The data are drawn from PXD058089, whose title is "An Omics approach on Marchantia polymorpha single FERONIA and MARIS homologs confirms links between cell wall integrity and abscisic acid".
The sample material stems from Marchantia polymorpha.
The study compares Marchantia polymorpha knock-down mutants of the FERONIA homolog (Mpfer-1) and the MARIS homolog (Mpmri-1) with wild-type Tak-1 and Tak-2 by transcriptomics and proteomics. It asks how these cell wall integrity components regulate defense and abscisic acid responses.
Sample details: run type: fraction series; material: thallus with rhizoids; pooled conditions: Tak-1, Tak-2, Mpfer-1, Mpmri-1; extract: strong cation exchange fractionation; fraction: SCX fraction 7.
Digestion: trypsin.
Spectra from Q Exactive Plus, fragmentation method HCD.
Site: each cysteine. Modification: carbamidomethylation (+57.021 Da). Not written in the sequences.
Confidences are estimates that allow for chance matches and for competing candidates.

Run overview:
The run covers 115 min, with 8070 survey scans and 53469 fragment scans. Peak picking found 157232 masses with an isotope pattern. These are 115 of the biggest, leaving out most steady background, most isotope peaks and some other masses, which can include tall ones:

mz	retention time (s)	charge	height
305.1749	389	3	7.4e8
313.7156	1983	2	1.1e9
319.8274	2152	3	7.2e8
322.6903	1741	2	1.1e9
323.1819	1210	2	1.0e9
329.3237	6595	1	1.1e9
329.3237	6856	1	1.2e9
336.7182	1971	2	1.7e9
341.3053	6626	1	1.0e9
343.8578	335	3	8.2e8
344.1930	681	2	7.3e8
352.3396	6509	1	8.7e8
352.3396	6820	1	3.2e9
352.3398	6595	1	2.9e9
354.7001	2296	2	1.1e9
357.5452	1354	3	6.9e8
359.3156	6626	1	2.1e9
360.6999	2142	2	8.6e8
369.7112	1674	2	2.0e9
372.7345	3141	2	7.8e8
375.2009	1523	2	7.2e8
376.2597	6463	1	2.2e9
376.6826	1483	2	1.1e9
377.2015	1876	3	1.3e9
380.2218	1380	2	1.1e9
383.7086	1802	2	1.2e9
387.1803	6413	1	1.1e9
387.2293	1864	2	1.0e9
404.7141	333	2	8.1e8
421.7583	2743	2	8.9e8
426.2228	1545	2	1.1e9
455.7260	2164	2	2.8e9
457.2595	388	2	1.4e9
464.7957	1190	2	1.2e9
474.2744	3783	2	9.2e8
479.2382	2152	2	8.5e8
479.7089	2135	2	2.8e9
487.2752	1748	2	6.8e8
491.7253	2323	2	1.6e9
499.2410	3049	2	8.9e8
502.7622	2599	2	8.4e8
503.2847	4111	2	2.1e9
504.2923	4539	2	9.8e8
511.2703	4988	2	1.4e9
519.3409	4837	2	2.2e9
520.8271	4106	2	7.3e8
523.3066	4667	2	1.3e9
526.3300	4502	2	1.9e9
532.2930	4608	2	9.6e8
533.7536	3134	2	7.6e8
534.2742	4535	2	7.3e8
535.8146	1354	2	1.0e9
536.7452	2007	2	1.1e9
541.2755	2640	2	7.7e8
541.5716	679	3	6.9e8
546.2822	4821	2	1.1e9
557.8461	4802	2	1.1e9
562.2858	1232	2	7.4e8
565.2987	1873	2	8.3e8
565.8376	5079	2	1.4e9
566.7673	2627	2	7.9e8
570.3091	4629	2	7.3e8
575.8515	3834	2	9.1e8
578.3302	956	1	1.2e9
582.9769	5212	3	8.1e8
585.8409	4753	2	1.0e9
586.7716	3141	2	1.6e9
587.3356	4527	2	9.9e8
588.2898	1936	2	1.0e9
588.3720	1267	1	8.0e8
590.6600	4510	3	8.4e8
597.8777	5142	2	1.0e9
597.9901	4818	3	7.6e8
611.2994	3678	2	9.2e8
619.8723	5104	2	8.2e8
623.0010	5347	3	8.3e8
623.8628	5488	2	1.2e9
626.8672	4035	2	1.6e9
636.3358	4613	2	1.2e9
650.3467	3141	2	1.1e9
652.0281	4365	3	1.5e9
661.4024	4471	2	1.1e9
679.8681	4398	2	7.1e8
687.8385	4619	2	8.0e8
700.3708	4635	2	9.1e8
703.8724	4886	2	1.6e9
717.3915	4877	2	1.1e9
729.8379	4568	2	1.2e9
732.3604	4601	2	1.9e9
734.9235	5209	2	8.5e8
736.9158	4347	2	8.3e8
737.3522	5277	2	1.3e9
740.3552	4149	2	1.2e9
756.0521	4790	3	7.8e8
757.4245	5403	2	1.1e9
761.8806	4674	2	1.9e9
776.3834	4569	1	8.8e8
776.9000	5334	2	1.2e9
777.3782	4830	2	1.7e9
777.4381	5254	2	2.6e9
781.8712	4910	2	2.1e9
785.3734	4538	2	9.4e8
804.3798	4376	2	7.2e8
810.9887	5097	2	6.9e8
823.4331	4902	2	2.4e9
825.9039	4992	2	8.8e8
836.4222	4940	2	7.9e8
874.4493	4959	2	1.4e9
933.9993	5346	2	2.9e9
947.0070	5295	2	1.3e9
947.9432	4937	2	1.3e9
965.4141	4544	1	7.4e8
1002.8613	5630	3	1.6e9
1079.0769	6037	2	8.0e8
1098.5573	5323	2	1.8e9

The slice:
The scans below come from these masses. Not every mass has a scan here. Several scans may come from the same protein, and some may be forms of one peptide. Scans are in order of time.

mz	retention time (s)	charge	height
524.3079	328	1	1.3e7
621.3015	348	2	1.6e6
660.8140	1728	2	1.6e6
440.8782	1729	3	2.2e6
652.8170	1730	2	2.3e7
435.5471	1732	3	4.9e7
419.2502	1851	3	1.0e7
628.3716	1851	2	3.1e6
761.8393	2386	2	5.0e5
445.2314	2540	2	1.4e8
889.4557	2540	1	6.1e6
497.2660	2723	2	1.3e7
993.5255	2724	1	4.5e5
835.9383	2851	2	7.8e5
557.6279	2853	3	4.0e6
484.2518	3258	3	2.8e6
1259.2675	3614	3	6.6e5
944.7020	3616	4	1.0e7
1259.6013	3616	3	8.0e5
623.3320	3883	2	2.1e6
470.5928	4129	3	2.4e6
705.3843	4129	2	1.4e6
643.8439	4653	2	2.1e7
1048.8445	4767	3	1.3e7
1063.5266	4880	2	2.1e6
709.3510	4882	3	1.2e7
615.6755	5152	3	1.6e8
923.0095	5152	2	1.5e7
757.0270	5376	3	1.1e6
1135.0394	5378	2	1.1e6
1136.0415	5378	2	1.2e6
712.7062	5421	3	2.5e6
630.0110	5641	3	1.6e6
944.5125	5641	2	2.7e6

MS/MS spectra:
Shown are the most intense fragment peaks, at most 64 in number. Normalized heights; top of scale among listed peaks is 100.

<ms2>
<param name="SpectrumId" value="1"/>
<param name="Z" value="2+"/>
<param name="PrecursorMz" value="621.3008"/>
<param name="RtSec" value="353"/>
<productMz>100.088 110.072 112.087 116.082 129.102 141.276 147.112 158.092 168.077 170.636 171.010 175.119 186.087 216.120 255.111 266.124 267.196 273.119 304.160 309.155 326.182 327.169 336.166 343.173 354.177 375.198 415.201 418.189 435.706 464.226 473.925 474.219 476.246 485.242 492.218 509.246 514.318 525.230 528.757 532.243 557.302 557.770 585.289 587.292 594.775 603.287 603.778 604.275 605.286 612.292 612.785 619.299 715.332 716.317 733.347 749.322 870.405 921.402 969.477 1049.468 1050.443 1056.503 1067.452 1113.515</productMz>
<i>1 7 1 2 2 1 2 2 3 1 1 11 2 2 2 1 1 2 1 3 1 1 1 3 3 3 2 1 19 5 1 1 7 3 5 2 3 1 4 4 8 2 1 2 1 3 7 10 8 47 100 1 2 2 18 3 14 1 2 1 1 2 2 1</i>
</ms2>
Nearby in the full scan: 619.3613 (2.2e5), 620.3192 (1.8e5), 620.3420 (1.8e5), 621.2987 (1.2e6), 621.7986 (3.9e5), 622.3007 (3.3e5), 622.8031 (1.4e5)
Labelled peaks: 175.119 y1+, 304.160 y2+, 375.198 y3+, 476.246 y4+, 605.286 y5+, 733.347 y6+, 870.405 y7+, 435.706 y7++, 969.477 y8+, 485.242 y8++, 1056.503 y9+, 528.757 y9++, 186.087 b2+, 273.119 b3+, 509.246 b5+, 715.332 y6-H2O+, 716.317 y6-NH3+, 168.077 b2-H2O+, 255.111 b3-H2O+, 354.177 b4-H2O+, 492.218 b5-NH3+, 619.299 b6-H2O+, 749.322 b7-NH3+, 921.402 b9-NH3+, 1049.468 b10-H2O+, 1050.443 b10-NH3+, 525.230 b10-H2O++, 158.092 a2+, 612.292 precursor-H2O++, 612.785 precursor-NH3++, 266.124 internal-HQ, 110.072 imm(H), 112.087 imm(R-NH3)
Match: QGSVHQETAER (90%)

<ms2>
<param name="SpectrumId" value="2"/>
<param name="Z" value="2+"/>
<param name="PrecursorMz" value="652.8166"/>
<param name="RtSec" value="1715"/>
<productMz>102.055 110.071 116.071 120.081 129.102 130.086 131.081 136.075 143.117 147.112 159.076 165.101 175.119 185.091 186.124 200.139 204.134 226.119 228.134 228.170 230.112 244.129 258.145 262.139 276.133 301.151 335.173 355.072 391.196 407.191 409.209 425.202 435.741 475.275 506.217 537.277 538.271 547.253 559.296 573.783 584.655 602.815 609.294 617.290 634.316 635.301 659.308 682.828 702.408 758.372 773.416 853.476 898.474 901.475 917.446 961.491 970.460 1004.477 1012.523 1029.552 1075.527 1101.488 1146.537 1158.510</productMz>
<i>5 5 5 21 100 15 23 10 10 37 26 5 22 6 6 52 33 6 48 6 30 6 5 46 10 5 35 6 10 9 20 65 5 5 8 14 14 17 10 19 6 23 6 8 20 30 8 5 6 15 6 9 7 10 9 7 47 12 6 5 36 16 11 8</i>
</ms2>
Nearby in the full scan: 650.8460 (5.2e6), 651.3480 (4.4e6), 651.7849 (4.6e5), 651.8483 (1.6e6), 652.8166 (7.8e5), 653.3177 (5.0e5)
Labelled peaks: 147.112 y1+, 204.134 y2+, 335.173 y3+, 547.253 y5+, 917.446 y8+, 1004.477 y9+, 1075.527 y10+, 538.271 y10++, 1146.537 y11+, 573.783 y11++, 609.294 y12++, 159.076 b2+, 230.112 b3+, 301.151 b4+, 659.308 b7+, 758.372 b8+, 970.460 b10+, 1101.488 b11+, 1158.510 b12+, 129.102 y1-H2O+, 130.086 y1-NH3+, 186.124 y2-H2O+, 131.081 a2+
Match: SAAASDRVPDMGK (99%)

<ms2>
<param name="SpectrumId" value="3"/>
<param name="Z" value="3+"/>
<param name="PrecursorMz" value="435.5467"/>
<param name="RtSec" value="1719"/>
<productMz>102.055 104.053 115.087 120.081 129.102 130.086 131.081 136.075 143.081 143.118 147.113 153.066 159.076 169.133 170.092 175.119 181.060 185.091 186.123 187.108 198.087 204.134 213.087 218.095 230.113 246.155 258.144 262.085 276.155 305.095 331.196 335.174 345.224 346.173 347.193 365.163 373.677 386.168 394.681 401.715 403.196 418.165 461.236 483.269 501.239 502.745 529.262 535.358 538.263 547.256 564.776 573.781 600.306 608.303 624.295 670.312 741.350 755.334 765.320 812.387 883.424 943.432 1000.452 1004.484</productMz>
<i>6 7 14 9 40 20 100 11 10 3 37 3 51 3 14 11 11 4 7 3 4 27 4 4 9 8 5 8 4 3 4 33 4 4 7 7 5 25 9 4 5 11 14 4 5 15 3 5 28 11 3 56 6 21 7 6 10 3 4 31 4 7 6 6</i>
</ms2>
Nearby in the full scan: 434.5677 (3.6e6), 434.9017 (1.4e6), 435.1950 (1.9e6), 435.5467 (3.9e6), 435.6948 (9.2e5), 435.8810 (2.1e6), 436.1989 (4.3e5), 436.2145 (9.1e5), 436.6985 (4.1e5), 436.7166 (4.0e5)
Same neutral mass as scan 2, at another charge and at about the same time. The peaks in common include scan 2's b3+, y1+, y2+, y3+, y5+, y9+, y10++ and y11++.
Labelled peaks: 147.113 y1+, 204.134 y2+, 335.174 y3+, 547.256 y5+, 401.715 y7++, 1004.484 y9+, 502.745 y9++, 538.263 y10++, 573.781 y11++, 159.076 b2+, 230.113 b3+, 129.102 y1-H2O+, 130.086 y1-NH3+, 186.123 y2-H2O+, 187.108 y2-NH3+, 529.262 y10-H2O++, 564.776 y11-H2O++, 741.350 b8-NH3+, 131.081 a2+, 115.087 internal-AA-CO, 143.081 internal-AA, 185.091 internal-PD-CO, 213.087 internal-PD, 104.053 imm(M)
Match: SAAASDRVPDMGK (99%)

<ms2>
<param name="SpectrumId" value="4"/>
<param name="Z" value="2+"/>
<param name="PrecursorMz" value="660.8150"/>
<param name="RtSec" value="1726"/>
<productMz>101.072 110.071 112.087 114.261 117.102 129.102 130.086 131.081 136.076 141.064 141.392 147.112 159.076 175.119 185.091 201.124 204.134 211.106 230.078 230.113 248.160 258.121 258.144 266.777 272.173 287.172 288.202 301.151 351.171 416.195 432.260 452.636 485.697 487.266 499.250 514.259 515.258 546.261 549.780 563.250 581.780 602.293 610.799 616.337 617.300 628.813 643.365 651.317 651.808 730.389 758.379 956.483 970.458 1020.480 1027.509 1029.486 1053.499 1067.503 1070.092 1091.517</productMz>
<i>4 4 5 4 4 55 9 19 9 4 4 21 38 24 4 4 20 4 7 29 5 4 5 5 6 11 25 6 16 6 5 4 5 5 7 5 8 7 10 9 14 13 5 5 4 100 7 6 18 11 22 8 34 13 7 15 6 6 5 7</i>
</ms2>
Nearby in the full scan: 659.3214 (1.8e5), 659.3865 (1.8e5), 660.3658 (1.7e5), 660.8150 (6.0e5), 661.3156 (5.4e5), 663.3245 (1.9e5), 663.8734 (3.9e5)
Relative to scan 2, this peptide measures about 16.00 Da heavier. Recurring here: scan 2's b2+, b3+, b4+, b8+, b10+, y1+ and y2+. Shifted by that mass, divided by the ion's charge: that scan's y3+ to 351.171, y5+ to 563.250, y9+ to 1020.480, y10+ to 1091.517, y10++ to 546.261.
Labelled peaks: 147.112 y1+, 204.134 y2+, 351.171 y3+, 563.250 y5+, 1020.480 y9+, 1091.517 y10+, 546.261 y10++, 581.780 y11++, 617.300 y12++, 159.076 b2+, 230.113 b3+, 301.151 b4+, 758.379 b8+, 970.458 b10+, 129.102 y1-H2O+, 130.086 y1-NH3+, 287.172 y3-CH4SO+, 499.250 y5-CH4SO+, 956.483 y9-CH4SO+, 514.259 y10-CH4SO++, 549.780 y11-CH4SO++, 141.064 b2-H2O+, 1053.499 b11-CH4SO+, 131.081 a2+, 730.389 a8+, 628.813 precursor-CH4SO++, 651.808 precursor-H2O++, 112.087 imm(R-NH3)
Match: SAAASDRVPDM(ox)GK (99%)

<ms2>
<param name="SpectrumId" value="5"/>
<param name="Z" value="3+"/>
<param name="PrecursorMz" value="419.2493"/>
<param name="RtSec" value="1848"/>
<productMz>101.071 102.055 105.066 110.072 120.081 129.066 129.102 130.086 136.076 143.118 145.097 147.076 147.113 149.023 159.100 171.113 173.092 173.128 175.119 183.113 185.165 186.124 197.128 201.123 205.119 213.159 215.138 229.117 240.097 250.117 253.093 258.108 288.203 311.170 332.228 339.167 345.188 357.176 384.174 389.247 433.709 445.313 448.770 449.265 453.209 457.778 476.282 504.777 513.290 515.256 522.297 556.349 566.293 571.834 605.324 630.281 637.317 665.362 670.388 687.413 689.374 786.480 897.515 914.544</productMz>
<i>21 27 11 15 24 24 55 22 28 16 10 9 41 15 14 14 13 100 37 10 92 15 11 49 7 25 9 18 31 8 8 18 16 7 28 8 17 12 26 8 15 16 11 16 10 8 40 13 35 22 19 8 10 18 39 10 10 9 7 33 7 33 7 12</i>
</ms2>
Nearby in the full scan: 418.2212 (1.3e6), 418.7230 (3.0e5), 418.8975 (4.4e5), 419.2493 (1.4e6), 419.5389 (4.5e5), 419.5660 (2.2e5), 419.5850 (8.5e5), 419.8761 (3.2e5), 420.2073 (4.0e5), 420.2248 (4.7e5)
Labelled peaks: 147.113 y1+, 332.228 y3+, 445.313 y4+, 687.413 y6+, 786.480 y7+, 914.544 y8+, 457.778 y8++, 522.297 y9++, 571.834 y10++, 213.159 b2+, 129.102 y1-H2O+, 130.086 y1-NH3+, 556.349 y5-NH3+, 670.388 y6-NH3+, 897.515 y8-NH3+, 449.265 y8-NH3++, 513.290 y9-H2O++, 665.362 b6-H2O+, 185.165 a2+, 339.167 internal-VEQ-H2O, 357.176 internal-VEQ, 101.071 imm(Q), 102.055 imm(E)
Match: IVEQVNQIGKK (99%)

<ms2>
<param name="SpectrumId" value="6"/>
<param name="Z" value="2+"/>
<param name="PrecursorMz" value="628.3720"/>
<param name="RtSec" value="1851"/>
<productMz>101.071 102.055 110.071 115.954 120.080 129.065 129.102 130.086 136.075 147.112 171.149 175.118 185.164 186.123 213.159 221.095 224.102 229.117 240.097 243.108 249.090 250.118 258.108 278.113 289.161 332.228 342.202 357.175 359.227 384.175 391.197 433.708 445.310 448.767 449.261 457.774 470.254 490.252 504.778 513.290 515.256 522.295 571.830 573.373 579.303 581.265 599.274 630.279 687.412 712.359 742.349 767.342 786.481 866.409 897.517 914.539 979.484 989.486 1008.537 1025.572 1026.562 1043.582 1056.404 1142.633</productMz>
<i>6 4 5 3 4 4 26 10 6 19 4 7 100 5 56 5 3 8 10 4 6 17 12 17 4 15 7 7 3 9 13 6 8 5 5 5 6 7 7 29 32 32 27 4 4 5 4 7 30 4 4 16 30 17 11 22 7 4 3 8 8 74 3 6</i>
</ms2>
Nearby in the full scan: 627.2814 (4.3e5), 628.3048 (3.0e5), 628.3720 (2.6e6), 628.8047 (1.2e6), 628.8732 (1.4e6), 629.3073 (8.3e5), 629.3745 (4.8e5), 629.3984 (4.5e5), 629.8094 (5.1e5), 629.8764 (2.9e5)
The same neutral mass as scan 5, at another charge and at about the same time. Recurring here: scan 5's y3+, y4+, y6+, y7+, y8+, y8++, y9++ and y10++.
Labelled peaks: 147.112 y1+, 332.228 y3+, 445.310 y4+, 573.373 y5+, 687.412 y6+, 786.481 y7+, 914.539 y8+, 457.774 y8++, 1043.582 y9+, 522.295 y9++, 571.830 y10++, 213.159 b2+, 342.202 b3+, 129.102 y1-H2O+, 130.086 y1-NH3+, 897.517 y8-NH3+, 449.261 y8-NH3++, 1025.572 y9-H2O+, 1026.562 y9-NH3+, 513.290 y9-H2O++, 185.164 a2+, 186.123 internal-GK, 229.117 internal-VE, 240.097 internal-EQ-H2O, 243.108 internal-NQ, 258.108 internal-EQ, 357.175 internal-VEQ, 101.071 imm(Q), 102.055 imm(E)
Match: IVEQVNQIGKK (99%)
Probable second peptide in the scan: NYIVHDPENR (2+), giving 175.118 y1+, 278.113 b2+, 289.161 y2+, 391.197 b3+, 515.256 y4+, 630.279 y5+, 742.349 b6+, 767.342 y6+, 866.409 y7+

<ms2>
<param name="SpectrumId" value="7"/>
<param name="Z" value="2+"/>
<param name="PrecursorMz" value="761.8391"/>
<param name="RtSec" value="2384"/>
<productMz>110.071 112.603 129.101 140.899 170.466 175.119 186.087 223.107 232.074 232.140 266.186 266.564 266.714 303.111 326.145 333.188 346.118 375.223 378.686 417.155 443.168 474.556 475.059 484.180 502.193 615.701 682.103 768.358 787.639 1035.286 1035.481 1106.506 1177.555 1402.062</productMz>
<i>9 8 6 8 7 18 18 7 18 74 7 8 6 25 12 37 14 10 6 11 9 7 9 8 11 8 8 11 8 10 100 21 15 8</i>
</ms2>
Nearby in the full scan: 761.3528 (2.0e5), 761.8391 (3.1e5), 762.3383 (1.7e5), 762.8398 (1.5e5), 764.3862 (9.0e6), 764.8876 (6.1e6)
Labelled peaks: 175.119 y1+, 1035.481 y10+, 1177.555 y12+, 186.087 b2+, 346.118 b3+, 417.155 b4+, 303.111 internal-CAA
Match: GQCAAPSSAFAANDR (90%)

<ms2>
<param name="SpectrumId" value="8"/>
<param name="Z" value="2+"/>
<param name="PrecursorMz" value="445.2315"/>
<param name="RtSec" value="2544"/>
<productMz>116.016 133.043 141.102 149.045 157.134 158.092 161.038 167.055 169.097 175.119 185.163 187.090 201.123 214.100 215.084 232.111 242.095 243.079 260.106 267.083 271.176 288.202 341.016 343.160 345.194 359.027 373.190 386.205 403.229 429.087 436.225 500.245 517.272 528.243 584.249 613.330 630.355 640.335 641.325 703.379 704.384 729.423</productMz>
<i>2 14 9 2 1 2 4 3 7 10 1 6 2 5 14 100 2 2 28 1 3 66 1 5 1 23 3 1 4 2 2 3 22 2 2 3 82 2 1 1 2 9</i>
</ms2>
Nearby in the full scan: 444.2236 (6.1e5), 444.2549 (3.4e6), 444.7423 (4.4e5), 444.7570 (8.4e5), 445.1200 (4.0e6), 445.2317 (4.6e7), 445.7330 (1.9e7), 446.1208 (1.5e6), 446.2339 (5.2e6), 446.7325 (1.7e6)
Labelled peaks: 175.119 y1+, 288.202 y2+, 403.229 y3+, 517.272 y4+, 630.355 y5+, 729.423 y6+, 260.106 b2+, 373.190 b3+, 158.092 y1-NH3+, 271.176 y2-NH3+, 386.205 y3-NH3+, 500.245 y4-NH3+, 613.330 y5-NH3+, 242.095 b2-H2O+, 584.249 b5-H2O+, 133.043 a1+, 232.111 a2+, 345.194 a3+, 436.225 precursor-H2O++, 343.160 internal-IND
Match: CVINDIR (99%)

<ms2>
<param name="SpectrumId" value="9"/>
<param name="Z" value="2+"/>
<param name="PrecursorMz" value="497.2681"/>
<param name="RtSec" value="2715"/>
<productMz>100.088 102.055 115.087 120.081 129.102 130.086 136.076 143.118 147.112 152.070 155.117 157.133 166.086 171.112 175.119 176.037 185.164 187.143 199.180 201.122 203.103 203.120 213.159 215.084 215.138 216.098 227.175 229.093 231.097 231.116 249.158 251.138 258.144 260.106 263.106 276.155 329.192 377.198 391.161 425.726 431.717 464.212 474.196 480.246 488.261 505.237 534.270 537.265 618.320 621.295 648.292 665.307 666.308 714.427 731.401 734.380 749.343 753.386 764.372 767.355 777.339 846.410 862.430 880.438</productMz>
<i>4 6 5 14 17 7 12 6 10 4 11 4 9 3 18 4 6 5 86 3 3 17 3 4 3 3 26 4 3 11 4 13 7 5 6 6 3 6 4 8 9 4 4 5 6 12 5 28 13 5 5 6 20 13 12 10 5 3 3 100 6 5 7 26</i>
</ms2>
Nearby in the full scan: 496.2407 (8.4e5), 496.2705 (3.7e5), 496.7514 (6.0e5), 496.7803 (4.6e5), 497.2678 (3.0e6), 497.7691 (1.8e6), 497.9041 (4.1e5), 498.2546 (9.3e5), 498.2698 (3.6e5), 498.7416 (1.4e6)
Labelled peaks: 147.112 y1+, 276.155 y2+, 480.246 y4+, 537.265 y5+, 666.308 y6+, 767.355 y7+, 880.438 y8+, 227.175 b2+, 129.102 y1-H2O+, 130.086 y1-NH3+, 258.144 y2-H2O+, 648.292 y6-H2O+, 749.343 y7-H2O+, 862.430 y8-H2O+, 431.717 y8-H2O++, 199.180 a2+, 488.261 precursor-H2O++, 187.143 internal-LT-CO, 203.103 internal-TE-CO, 215.138 internal-LT, 231.097 internal-TE, 391.161 internal-EGGF, 102.055 imm(E), 120.081 imm(F)
Match: ILTEGGFEK (99%)

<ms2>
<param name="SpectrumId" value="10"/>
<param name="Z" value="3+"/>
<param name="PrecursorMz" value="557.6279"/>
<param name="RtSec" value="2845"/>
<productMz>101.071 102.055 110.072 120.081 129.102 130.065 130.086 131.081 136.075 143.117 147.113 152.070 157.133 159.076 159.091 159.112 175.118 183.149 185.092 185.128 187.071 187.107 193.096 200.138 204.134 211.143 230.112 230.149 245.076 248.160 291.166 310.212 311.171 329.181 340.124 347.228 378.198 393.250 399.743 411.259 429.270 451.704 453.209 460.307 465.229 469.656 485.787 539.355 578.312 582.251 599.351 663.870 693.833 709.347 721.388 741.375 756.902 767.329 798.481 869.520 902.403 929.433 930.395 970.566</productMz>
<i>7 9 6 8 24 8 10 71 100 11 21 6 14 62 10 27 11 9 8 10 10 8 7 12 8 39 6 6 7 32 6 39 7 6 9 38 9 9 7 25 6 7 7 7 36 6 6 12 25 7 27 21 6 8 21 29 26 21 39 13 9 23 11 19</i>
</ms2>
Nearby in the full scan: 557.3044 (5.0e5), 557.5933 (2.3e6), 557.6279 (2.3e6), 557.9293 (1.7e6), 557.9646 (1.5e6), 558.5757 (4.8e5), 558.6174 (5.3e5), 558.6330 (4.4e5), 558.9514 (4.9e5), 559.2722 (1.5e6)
Labelled peaks: 147.113 y1+, 798.481 y7+, 399.743 y7++, 869.520 y8+, 970.566 y9+, 485.787 y9++, 599.351 y12++, 663.870 y13++, 721.388 y14++, 756.902 y15++, 159.076 b2+, 230.112 b3+, 129.102 y1-H2O+, 130.086 y1-NH3+, 131.081 a2+, 329.181 internal-GGLT, 102.055 imm(E)
Match: SAADEGGLTAPSRPTLK (95%)
Probable second peptide in the scan: DSHIEQGYYLSSSGK (3+), giving 204.134 y2+, 291.166 y3+, 340.124 b3+, 378.198 y4+, 453.209 b4+, 465.229 y5+, 578.312 y6+, 582.251 b5+, 741.375 y7+, 767.329 b7+, 930.395 b8+

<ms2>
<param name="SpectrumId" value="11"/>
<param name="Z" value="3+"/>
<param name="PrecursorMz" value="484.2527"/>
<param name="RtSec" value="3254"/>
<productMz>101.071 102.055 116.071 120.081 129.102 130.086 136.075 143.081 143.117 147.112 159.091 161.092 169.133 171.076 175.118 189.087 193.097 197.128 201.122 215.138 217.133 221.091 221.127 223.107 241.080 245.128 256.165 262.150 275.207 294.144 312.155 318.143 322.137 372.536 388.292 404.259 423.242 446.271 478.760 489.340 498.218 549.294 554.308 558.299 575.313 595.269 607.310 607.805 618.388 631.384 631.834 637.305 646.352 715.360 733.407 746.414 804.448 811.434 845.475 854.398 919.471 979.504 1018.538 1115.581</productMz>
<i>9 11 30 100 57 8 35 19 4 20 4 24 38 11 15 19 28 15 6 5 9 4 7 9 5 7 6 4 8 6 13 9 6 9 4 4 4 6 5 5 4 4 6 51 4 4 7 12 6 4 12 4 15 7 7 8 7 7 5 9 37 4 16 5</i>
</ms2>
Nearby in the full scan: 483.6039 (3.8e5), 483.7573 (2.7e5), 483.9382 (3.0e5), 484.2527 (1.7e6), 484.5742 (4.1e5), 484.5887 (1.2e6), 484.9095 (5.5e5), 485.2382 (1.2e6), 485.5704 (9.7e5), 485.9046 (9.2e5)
Labelled peaks: 147.112 y1+, 275.207 y2+, 388.292 y3+, 489.340 y4+, 733.407 y6+, 804.448 y7+, 919.471 y8+, 1018.538 y9+, 558.299 y10++, 372.536 y10+++, 631.834 y11++, 189.087 b2+, 129.102 y1-H2O+, 130.086 y1-NH3+, 549.294 y10-H2O++, 171.076 b2-H2O+, 318.143 b3-H2O+, 161.092 a2+, 169.133 internal-PV-CO, 197.128 internal-PV, 215.138 internal-TL, 217.133 internal-FP-CO, 245.128 internal-FP, 312.155 internal-PVD, 498.218 internal-PVDAD, 102.055 imm(E), 120.081 imm(F)
Match: STFPVDADETLKK (99%)

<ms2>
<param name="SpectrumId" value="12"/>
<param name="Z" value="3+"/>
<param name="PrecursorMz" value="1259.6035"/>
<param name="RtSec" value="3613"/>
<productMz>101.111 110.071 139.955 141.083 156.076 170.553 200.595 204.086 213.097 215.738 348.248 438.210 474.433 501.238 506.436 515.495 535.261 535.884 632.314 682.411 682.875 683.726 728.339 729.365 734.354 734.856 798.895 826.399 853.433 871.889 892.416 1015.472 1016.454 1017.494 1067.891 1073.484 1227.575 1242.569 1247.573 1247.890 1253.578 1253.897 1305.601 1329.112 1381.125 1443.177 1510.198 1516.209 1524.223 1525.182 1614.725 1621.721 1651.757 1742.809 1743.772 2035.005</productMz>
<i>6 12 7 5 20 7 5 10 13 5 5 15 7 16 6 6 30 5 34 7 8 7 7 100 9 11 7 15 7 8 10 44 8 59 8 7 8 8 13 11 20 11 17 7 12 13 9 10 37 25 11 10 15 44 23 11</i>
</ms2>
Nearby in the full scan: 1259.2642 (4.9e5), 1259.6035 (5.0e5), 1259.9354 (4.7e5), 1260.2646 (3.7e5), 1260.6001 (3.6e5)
Labelled peaks: 156.076 y1+, 213.097 y2+, 438.210 y4+, 535.261 y5+, 632.314 y6+, 729.365 y7+, 892.416 y8+, 734.354 y14++, 826.399 y16++, 1017.494 y20++, 501.238 b5+, 1015.472 b10+, 1614.725 b16+, 1742.809 b17+, 1329.112 b27++, 1524.223 b30++, 1305.601 b14-H2O+, 734.856 b15-H2O++, 1253.578 precursor-NH3+++, 110.071 imm(H)
Match: DRGTAPSTQTPGGPYQQPPSTPSPGGHQVYPPPPQGH at M+1 (90%)

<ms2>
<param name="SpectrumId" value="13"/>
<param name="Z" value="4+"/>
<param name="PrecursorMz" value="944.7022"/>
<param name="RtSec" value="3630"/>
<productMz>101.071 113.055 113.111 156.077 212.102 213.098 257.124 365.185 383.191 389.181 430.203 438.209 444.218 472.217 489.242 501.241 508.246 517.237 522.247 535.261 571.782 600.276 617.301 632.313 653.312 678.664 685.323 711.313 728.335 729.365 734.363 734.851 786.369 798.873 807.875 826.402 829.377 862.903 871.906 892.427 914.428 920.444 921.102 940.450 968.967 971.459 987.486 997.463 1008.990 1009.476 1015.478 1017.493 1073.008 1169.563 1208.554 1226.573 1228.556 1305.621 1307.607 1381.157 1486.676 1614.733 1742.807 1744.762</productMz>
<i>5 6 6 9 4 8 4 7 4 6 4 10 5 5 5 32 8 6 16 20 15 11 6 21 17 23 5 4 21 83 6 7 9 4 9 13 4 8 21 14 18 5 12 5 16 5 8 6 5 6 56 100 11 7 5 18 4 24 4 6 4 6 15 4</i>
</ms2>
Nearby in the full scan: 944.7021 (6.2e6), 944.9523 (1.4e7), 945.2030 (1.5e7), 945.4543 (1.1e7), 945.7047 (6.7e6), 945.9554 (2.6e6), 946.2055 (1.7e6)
Labelled peaks: 156.077 y1+, 213.098 y2+, 438.209 y4+, 535.261 y5+, 632.313 y6+, 729.365 y7+, 365.185 y7++, 892.427 y8+, 734.363 y14++, 826.402 y16++, 1017.493 y20++, 678.664 y20+++, 1381.157 y27++, 921.102 y27+++, 430.203 b4+, 501.241 b5+, 685.323 b7+, 786.369 b8+, 914.428 b9+, 1015.478 b10+, 508.246 b10++, 1169.563 b12+, 1226.573 b13+, 1486.676 b15+, 1614.733 b16+, 807.875 b16++, 1742.807 b17+, 871.906 b17++, 968.967 b19++, 1008.990 y20-NH3++, 1073.008 y21-NH3++, 1208.554 b13-H2O+, 1305.621 b14-H2O+, 653.312 b14-H2O++, 734.851 b15-H2O++, 798.873 b16-H2O++, 862.903 b17-H2O++, 987.486 a10+, 940.450 precursor-NH3++++, 212.102 internal-PGG, 257.124 internal-QQ, 383.191 internal-PPST, 389.181 internal-PYQ, 472.217 internal-PGGPY, 517.237 internal-PYQQ, 600.276 internal-PGGPYQ, 101.071 imm(Q)
Match: DRGTAPSTQTPGGPYQQPPSTPSPGGHQVYPPPPQGH (99%)

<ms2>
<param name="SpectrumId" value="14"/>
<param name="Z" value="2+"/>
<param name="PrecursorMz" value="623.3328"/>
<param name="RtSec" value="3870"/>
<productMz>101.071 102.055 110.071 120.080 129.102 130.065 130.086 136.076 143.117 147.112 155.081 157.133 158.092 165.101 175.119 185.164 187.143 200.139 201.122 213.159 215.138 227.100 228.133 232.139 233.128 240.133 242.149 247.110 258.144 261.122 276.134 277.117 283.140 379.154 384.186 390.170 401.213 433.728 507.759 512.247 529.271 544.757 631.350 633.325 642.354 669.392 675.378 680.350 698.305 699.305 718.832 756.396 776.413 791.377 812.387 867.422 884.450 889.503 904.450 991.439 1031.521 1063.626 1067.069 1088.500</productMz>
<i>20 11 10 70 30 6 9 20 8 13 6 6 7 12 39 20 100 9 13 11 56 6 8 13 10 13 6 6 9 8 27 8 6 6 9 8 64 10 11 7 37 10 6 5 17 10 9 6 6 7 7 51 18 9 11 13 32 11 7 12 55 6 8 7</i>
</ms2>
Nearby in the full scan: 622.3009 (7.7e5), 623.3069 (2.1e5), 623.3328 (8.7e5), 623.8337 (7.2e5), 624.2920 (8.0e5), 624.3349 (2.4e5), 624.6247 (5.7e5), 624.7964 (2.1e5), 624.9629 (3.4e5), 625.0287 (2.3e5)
Labelled peaks: 175.119 y1+, 401.213 y3+, 529.271 y4+, 642.354 y5+, 756.396 y6+, 884.450 y7+, 1031.521 y8+, 215.138 b2+, 158.092 y1-NH3+, 384.186 y3-NH3+, 512.247 y4-NH3+, 867.422 y7-NH3+, 433.728 y7-H2O++, 187.143 a2+, 200.139 internal-NI-CO, 227.100 internal-PE, 228.133 internal-NI, 242.149 internal-IQ, 276.134 internal-FQ, 101.071 imm(Q), 102.055 imm(E), 120.080 imm(F)
Match: TLFQNIQPER (99%)

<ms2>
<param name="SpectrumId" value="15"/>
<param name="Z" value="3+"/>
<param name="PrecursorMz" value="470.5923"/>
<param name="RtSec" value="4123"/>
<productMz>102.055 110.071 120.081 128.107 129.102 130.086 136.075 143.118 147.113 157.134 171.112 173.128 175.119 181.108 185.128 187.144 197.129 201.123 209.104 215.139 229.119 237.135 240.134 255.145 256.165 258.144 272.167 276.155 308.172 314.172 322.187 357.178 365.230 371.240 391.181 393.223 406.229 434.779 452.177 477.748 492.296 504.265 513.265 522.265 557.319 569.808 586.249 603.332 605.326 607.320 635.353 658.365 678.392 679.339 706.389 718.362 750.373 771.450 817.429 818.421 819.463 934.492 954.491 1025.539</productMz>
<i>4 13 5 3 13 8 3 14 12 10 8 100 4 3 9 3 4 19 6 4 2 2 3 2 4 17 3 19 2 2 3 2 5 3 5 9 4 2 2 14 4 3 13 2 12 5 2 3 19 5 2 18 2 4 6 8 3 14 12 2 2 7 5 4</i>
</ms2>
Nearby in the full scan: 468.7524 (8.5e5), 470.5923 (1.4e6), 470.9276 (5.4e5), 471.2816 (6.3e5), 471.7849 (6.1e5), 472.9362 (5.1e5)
Labelled peaks: 147.113 y1+, 276.155 y2+, 391.181 y3+, 504.265 y4+, 603.332 y5+, 718.362 y6+, 817.429 y7+, 954.491 y8+, 477.748 y8++, 513.265 y9++, 569.808 y10++, 605.326 y11++, 201.123 b2+, 129.102 y1-H2O+, 130.086 y1-NH3+, 258.144 y2-H2O+, 173.128 a2+, 157.134 internal-LA-CO, 181.108 internal-AH-CO, 185.128 internal-LA, 209.104 internal-AH, 229.119 internal-ID, 237.135 internal-HV, 256.165 internal-ALA, 308.172 internal-AHV, 314.172 internal-VDV, 322.187 internal-LAH, 393.223 internal-ALAH, 102.055 imm(E), 110.071 imm(H)
Match: SLALAHVDVIDEK (99%)

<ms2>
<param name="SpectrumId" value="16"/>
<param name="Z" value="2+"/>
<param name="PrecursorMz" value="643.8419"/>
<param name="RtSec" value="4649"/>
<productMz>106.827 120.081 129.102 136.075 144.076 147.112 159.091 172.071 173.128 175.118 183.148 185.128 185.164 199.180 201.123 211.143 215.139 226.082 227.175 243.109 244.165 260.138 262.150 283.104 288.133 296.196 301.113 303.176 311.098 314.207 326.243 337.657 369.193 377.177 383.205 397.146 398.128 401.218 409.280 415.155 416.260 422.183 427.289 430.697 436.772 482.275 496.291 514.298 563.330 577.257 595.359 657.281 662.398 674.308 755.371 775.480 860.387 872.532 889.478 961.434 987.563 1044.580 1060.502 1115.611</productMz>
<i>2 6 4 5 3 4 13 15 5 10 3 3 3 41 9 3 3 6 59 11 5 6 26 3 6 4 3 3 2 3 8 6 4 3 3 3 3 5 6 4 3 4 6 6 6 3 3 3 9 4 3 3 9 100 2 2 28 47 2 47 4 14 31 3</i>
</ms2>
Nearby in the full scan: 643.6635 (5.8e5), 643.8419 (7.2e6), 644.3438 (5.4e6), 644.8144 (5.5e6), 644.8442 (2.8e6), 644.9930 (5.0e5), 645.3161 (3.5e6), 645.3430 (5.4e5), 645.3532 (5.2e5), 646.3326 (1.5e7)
Labelled peaks: 175.118 y1+, 262.150 y2+, 377.177 y3+, 577.257 y5+, 674.308 y6+, 337.657 y6++, 860.387 y7+, 430.697 y7++, 961.434 y8+, 1060.502 y9+, 227.175 b2+, 326.243 b3+, 427.289 b4+, 657.281 y6-NH3+, 422.183 y7-NH3++, 409.280 b4-H2O+, 595.359 b5-H2O+, 199.180 a2+, 173.128 internal-VT-CO, 201.123 internal-VT, 260.138 internal-TW-CO, 288.133 internal-TW, 296.196 internal-LVT-H2O, 314.207 internal-LVT, 159.091 imm(W)
Match: LLVTWPAEDSR (99%)

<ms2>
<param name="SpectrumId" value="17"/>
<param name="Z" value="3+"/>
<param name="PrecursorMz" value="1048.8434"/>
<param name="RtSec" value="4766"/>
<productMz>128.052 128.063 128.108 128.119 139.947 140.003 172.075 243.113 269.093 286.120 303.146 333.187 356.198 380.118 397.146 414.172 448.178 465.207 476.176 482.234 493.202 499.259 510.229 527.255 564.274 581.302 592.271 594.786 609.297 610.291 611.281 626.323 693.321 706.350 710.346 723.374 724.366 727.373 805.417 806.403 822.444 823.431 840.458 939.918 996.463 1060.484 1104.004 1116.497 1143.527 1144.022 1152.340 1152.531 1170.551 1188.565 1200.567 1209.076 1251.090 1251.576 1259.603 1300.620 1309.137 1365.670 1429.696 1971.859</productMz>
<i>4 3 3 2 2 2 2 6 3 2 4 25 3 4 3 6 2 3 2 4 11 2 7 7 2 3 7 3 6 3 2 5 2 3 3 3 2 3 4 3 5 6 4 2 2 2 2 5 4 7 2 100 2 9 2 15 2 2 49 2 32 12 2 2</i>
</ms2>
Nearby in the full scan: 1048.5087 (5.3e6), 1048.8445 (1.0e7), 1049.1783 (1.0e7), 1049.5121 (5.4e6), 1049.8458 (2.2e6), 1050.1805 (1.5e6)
Labelled peaks: 333.187 y3+, 1188.565 y12+, 594.786 y12++, 939.918 y18++, 996.463 y19++, 1060.484 y21++, 1104.004 y22++, 1152.531 y23++, 1209.076 y24++, 1259.603 y25++, 1309.137 y26++, 1365.670 y27++, 1429.696 y28++, 172.075 b2+, 414.172 b4+, 527.255 b5+, 626.323 b6+, 727.373 b7+, 840.458 b8+, 1170.551 y12-H2O+, 1143.527 y23-H2O++, 1144.022 y23-NH3++, 1200.567 y24-NH3++, 1251.090 y25-NH3++, 1300.620 y26-NH3++, 269.093 b3-NH3+, 397.146 b4-NH3+, 510.229 b5-NH3+, 609.297 b6-NH3+, 710.346 b7-NH3+, 822.444 b8-H2O+, 823.431 b8-NH3+, 499.259 a5+
Match: GNNQLVTLPSGALSCINTDGTNGRGPTDGTR at M+1 (90%)

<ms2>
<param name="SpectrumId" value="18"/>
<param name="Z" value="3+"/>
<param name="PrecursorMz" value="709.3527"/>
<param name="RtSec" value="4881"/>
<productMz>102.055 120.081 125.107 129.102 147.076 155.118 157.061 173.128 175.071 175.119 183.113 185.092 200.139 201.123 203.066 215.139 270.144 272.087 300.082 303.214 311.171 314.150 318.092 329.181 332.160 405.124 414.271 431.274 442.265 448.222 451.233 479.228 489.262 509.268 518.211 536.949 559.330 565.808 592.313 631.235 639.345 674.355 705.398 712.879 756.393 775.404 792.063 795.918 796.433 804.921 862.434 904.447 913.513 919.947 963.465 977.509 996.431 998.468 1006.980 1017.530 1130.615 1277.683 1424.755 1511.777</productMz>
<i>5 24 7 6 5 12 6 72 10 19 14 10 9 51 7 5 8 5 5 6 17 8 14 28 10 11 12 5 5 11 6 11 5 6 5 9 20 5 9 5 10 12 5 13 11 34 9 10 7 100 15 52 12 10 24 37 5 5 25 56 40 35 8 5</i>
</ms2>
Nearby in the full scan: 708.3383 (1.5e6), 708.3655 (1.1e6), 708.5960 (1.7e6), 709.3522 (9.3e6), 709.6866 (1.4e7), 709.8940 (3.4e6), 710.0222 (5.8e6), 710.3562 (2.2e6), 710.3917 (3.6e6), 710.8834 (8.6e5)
Labelled peaks: 175.119 y1+, 303.214 y2+, 431.274 y3+, 559.330 y4+, 674.355 y5+, 775.404 y6+, 904.447 y7+, 1017.530 y8+, 509.268 y8++, 1130.615 y9+, 565.808 y9++, 1277.683 y10+, 639.345 y10++, 1424.755 y11+, 712.879 y11++, 1511.777 y12+, 756.393 y12++, 804.921 y13++, 862.434 y14++, 919.947 y15++, 963.465 y16++, 1006.980 y17++, 201.123 b2+, 518.211 b5+, 996.431 b9+, 795.918 y13-H2O++, 998.468 y17-NH3++, 183.113 b2-H2O+, 270.144 b3-H2O+, 173.128 a2+, 147.076 internal-SS-CO, 157.061 internal-SS-H2O, 175.071 internal-SS, 185.092 internal-PS, 203.066 internal-SD, 300.082 internal-SDD-H2O, 314.150 internal-PSF-H2O, 318.092 internal-SDD, 332.160 internal-PSF, 405.124 internal-SSDD, 479.228 internal-PSFF, 592.313 internal-PSFFL, 705.398 internal-PSFFLL, 102.055 imm(E), 120.081 imm(F)
Match: LSSDDPSFFLLETDQQKR (99%)
Probable second peptide in the scan: ITNIPFLATPM(ox)GK (2+), giving 215.139 b2+, 329.181 b3+, 442.265 b4+, 448.222 y4+, 977.509 y9+

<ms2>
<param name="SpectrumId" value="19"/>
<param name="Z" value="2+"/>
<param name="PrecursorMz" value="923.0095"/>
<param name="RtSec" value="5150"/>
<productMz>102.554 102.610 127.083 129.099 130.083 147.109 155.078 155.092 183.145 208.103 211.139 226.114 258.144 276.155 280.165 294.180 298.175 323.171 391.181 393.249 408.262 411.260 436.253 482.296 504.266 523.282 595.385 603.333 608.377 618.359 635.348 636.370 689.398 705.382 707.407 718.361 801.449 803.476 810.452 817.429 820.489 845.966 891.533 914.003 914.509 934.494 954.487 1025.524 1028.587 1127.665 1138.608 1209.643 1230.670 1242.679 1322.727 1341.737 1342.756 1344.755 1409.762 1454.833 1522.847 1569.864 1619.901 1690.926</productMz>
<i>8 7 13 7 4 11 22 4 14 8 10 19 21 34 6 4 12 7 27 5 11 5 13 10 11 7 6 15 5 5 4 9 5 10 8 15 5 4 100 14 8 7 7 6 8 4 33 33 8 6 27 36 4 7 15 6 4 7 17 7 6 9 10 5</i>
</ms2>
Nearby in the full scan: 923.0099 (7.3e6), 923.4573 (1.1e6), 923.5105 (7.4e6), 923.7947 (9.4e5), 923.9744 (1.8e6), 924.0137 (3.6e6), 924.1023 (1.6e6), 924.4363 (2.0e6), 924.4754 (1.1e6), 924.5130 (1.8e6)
Relative to scan 15, this peptide measures about 435.25 Da heavier. The peaks in common include that scan's y2+, y3+, y4+, y5+, y6+, y7+ and y8+. Shifted by that mass: that scan's b2+ to 636.370 (b7+ here).
Labelled peaks: 276.155 y2+, 391.181 y3+, 504.266 y4+, 603.333 y5+, 718.361 y6+, 817.429 y7+, 954.487 y8+, 1025.524 y9+, 1138.608 y10+, 1209.643 y11+, 1322.727 y12+, 1409.762 y13+, 705.382 y13++, 1522.847 y14+, 1619.901 y15+, 810.452 y15++, 1690.926 y16+, 845.966 y16++, 323.171 b4+, 436.253 b5+, 523.282 b6+, 636.370 b7+, 707.407 b8+, 820.489 b9+, 891.533 b10+, 1028.587 b11+, 1242.679 b13+, 1454.833 b15+, 1569.864 b16+, 258.144 y2-H2O+, 801.449 y15-H2O++, 618.359 b7-H2O+, 689.398 b8-H2O+, 408.262 a5+, 608.377 a7+, 914.003 precursor-H2O++, 280.165 internal-PLS-H2O, 298.175 internal-PLS, 411.260 internal-PLSL, 482.296 internal-PLSLA, 914.509 precursor-H2O++ 13C
Match: GPAPLSLALAHVDVIDEK (99%)

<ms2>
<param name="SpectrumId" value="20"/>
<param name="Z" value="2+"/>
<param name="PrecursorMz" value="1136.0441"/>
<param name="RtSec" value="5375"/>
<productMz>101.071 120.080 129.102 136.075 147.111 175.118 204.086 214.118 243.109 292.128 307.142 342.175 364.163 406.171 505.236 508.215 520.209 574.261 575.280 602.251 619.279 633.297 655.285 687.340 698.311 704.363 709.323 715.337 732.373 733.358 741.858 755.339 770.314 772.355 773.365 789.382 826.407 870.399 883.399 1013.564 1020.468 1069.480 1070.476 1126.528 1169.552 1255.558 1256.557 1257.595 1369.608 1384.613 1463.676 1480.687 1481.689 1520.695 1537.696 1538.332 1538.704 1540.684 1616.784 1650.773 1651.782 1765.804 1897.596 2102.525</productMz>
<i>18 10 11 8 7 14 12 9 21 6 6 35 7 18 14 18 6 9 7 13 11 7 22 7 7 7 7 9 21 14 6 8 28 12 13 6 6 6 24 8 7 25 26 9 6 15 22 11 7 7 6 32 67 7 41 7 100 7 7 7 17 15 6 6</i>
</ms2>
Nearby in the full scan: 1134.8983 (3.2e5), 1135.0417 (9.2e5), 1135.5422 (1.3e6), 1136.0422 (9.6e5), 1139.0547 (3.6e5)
Labelled peaks: 147.111 y1+, 307.142 y2+, 364.163 y3+, 508.215 y5+, 655.285 y6+, 770.314 y7+, 883.399 y8+, 1069.480 y9+, 1255.558 y11+, 1480.687 y14+, 1537.696 y15+, 1650.773 y16+, 214.118 b2+, 342.175 b3+, 505.236 b4+, 619.279 b5+, 732.373 b6+, 789.382 b7+, 129.102 y1-H2O+, 1463.676 y14-NH3+, 1520.695 y15-NH3+, 602.251 b5-NH3+, 715.337 b6-NH3+, 772.355 b7-NH3+, 704.363 a6+, 1126.528 precursor-NH3++, 243.109 internal-NQ, 292.128 internal-QY, 406.171 internal-NQY, 520.209 internal-NQYN, 101.071 imm(Q), 120.080 imm(F), 136.075 imm(Y), 773.365 b7-NH3+ 13C, 1070.476 y9+ 13C, 1256.557 y11+ 13C, 1481.689 y14+ 13C, 1538.704 y15+ 13C, 1651.782 y16+ 13C
Match: VNQYNLGPGASVWLDFGSGCK at M+2 (99%)

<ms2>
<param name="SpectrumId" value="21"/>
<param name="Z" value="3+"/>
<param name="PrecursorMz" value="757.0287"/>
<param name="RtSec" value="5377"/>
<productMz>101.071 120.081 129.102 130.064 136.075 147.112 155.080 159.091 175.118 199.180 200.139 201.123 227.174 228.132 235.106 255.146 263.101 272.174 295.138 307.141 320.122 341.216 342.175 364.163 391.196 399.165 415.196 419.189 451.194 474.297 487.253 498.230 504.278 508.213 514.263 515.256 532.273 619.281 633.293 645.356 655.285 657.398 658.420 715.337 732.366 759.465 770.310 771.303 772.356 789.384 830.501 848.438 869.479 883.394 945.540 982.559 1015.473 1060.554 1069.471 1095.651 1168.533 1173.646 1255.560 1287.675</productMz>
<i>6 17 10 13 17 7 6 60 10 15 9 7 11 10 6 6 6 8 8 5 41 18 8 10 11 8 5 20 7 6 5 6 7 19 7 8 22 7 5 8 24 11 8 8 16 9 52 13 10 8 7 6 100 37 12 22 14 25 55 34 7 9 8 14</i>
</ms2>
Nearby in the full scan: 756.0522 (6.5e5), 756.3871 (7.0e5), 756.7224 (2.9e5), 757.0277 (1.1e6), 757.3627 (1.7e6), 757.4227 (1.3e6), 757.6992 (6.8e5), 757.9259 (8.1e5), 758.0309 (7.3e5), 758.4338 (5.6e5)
Labelled peaks: 147.112 y1+, 307.141 y2+, 364.163 y3+, 451.194 y4+, 508.213 y5+, 655.285 y6+, 770.310 y7+, 883.394 y8+, 1069.471 y9+, 1168.533 y10+, 1255.560 y11+, 342.175 b3+, 619.281 b5+, 732.366 b6+, 789.384 b7+, 129.102 y1-H2O+, 715.337 b6-NH3+, 772.356 b7-NH3+, 320.122 internal-DFG, 391.196 internal-YNL, 415.196 internal-WLD, 514.263 internal-VWLD, 101.071 imm(Q), 120.081 imm(F), 136.075 imm(Y), 159.091 imm(W)
Match: VNQYNLGPGASVWLDFGSGCK (99%)
Probable second peptide in the scan: LLNLDDATALSVLR (2+), giving 175.118 y1+, 227.174 b2+, 341.216 b3+, 474.297 y4+, 658.420 y6+, 759.465 y7+, 830.501 y8+, 1060.554 y10+, 1173.646 y11+, 1287.675 y12+

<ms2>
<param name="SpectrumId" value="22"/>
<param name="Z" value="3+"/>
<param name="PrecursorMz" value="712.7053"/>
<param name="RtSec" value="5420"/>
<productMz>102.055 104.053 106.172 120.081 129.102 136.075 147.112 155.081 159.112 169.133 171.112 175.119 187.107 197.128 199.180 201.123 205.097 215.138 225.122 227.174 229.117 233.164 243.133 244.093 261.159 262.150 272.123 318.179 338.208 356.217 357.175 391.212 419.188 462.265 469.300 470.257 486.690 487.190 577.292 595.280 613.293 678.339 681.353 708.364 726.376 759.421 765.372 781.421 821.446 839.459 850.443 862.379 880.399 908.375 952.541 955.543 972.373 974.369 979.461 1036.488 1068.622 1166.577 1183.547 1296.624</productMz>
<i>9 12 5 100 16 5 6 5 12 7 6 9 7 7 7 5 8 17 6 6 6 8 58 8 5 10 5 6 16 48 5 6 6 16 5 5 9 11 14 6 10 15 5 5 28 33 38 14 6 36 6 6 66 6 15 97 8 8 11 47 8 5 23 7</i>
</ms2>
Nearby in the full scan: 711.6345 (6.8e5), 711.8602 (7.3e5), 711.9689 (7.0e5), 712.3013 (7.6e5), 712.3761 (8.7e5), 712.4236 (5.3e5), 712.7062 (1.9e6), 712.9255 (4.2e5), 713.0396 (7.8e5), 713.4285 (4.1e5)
Labelled peaks: -
Match: unknown

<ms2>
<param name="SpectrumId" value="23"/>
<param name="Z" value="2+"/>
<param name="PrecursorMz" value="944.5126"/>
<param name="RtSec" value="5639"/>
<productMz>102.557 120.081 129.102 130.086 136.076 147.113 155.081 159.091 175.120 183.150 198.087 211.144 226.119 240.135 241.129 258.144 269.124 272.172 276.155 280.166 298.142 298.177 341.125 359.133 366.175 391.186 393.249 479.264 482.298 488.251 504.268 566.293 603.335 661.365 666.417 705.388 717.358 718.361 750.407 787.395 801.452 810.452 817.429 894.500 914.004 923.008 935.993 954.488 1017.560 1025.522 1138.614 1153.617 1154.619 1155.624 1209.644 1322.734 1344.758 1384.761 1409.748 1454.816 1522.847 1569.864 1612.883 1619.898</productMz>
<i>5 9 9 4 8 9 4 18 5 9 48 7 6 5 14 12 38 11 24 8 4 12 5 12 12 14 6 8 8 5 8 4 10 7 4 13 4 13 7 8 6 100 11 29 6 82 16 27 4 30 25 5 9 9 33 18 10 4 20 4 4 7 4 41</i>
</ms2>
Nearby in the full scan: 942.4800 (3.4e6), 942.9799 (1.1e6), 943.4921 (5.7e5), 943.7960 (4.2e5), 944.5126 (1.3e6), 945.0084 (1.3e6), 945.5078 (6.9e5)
Relative to scan 19, this peptide measures about 43.01 Da heavier. The peaks in common include that scan's y10+, y11+, y12+, y13+, y13++, y14+, y15+ and y15++. Moved by the same mass: that scan's b4+ to 366.175, b5+ to 479.264, b6+ to 566.293, b8+ to 750.407, b16+ to 1612.883.
Labelled peaks: 147.113 y1+, 276.155 y2+, 391.186 y3+, 504.268 y4+, 603.335 y5+, 718.361 y6+, 817.429 y7+, 954.488 y8+, 1025.522 y9+, 1138.614 y10+, 1209.644 y11+, 1322.734 y12+, 1409.748 y13+, 705.388 y13++, 1522.847 y14+, 1619.898 y15+, 810.452 y15++, 894.500 y17++, 198.087 b2+, 269.124 b3+, 366.175 b4+, 479.264 b5+, 566.293 b6+, 750.407 b8+, 1384.761 b14+, 1612.883 b16+, 129.102 y1-H2O+, 130.086 y1-NH3+, 258.144 y2-H2O+, 801.452 y15-H2O++, 661.365 b7-H2O+, 241.129 a3+, 935.993 precursor-NH3++, 183.150 internal-PL-CO, 211.144 internal-PL, 280.166 internal-PLS-H2O, 298.177 internal-PLS, 482.298 internal-PLSLA
Match: (carb)-GPAPLSLALAHVDVIDEK (90%)

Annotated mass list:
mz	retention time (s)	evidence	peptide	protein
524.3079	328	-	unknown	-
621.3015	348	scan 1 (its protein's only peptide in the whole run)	QGSVHQETAER	UDENN domain-containing protein (A0A176WPT7) (rests on one peptide)
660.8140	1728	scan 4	SAAASDRVPDM(ox)GK	plastoquinol--plastocyanin reductase (A0A176WH77)
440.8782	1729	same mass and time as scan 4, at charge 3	SAAASDRVPDM(ox)GK	plastoquinol--plastocyanin reductase (A0A176WH77)
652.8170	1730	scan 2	SAAASDRVPDMGK	plastoquinol--plastocyanin reductase (A0A176WH77)
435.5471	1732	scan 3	SAAASDRVPDMGK	plastoquinol--plastocyanin reductase (A0A176WH77)
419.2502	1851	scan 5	IVEQVNQIGKK	GRAM domain-containing protein (A0A176WSL9)
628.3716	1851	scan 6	IVEQVNQIGKK	GRAM domain-containing protein (A0A176WSL9)
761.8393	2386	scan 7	GQCAAPSSAFAANDR	Uncharacterized protein (A0A176WLQ5)
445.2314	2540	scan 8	CVINDIR	Uncharacterized protein (A0A176WLQ5)
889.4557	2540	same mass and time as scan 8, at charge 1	CVINDIR	Uncharacterized protein (A0A176WLQ5)
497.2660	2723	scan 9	ILTEGGFEK	GRAM domain-containing protein (A0A176WSL9)
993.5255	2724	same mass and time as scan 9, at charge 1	ILTEGGFEK	GRAM domain-containing protein (A0A176WSL9)
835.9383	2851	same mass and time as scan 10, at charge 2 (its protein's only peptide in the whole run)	SAADEGGLTAPSRPTLK	RNA helicase (A0A176VI07) (rests on one peptide)
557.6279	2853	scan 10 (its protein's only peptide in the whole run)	SAADEGGLTAPSRPTLK	RNA helicase (A0A176VI07) (rests on one peptide)
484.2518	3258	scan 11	STFPVDADETLKK	GRAM domain-containing protein (A0A176WSL9)
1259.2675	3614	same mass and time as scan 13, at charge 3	DRGTAPSTQTPGGPYQQPPSTPSPGGHQVYPPPPQGH	GRAM domain-containing protein (A0A176WSL9)
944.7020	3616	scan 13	DRGTAPSTQTPGGPYQQPPSTPSPGGHQVYPPPPQGH	GRAM domain-containing protein (A0A176WSL9)
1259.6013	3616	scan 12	DRGTAPSTQTPGGPYQQPPSTPSPGGHQVYPPPPQGH at M+1	GRAM domain-containing protein (A0A176WSL9)
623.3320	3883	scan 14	TLFQNIQPER	Uncharacterized protein (A0A2R6XMG2)
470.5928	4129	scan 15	SLALAHVDVIDEK	plastoquinol--plastocyanin reductase (A0A176WH77)
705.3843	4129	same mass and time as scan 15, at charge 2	SLALAHVDVIDEK	plastoquinol--plastocyanin reductase (A0A176WH77)
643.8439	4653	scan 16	LLVTWPAEDSR	Uncharacterized protein (A0A2R6XMG2)
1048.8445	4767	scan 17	GNNQLVTLPSGALSCINTDGTNGRGPTDGTR at M+1	Uncharacterized protein (A0A176WLQ5)
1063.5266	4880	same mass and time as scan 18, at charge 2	LSSDDPSFFLLETDQQKR	Uncharacterized protein (A0A2R6XMG2)
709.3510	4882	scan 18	LSSDDPSFFLLETDQQKR	Uncharacterized protein (A0A2R6XMG2)
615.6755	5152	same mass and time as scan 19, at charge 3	GPAPLSLALAHVDVIDEK	plastoquinol--plastocyanin reductase (A0A176WH77)
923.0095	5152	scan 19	GPAPLSLALAHVDVIDEK	plastoquinol--plastocyanin reductase (A0A176WH77)
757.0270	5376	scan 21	VNQYNLGPGASVWLDFGSGCK	Uncharacterized protein (A0A176WLQ5)
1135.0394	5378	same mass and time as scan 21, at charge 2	VNQYNLGPGASVWLDFGSGCK	Uncharacterized protein (A0A176WLQ5)
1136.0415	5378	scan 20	VNQYNLGPGASVWLDFGSGCK at M+2	Uncharacterized protein (A0A176WLQ5)
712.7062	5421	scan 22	unknown	-
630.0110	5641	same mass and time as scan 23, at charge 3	(carb)-GPAPLSLALAHVDVIDEK	plastoquinol--plastocyanin reductase (A0A176WH77)
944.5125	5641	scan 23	(carb)-GPAPLSLALAHVDVIDEK	plastoquinol--plastocyanin reductase (A0A176WH77)

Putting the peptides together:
- Scans 2, 3, 4, 15, 19 and 23: 3 peptides of plastoquinol--plastocyanin reductase (AXG93_3384s1660, A0A176WH77). These scans cover residues 52-64 and 191-208 of its 254 residues.
- Scans 5, 6, 9, 11, 12 and 13: 4 peptides of GRAM domain-containing protein (AXG93_392s1190, A0A176WSL9). These scans cover residues 126-136, 168-176, 180-192 and 295-331 of its 331 residues.
- Scans 7, 8, 17, 20 and 21: 4 peptides of Uncharacterized protein (AXG93_1200s1770, A0A176WLQ5). These scans cover residues 48-68, 80-94, 149-155 and 160-190 of its 399 residues.
- Scans 14, 16 and 18: 3 peptides of Uncharacterized protein (MARPO_0008s0082, A0A2R6XMG2). These scans cover residues 134-143, 159-176 and 226-236 of its 280 residues.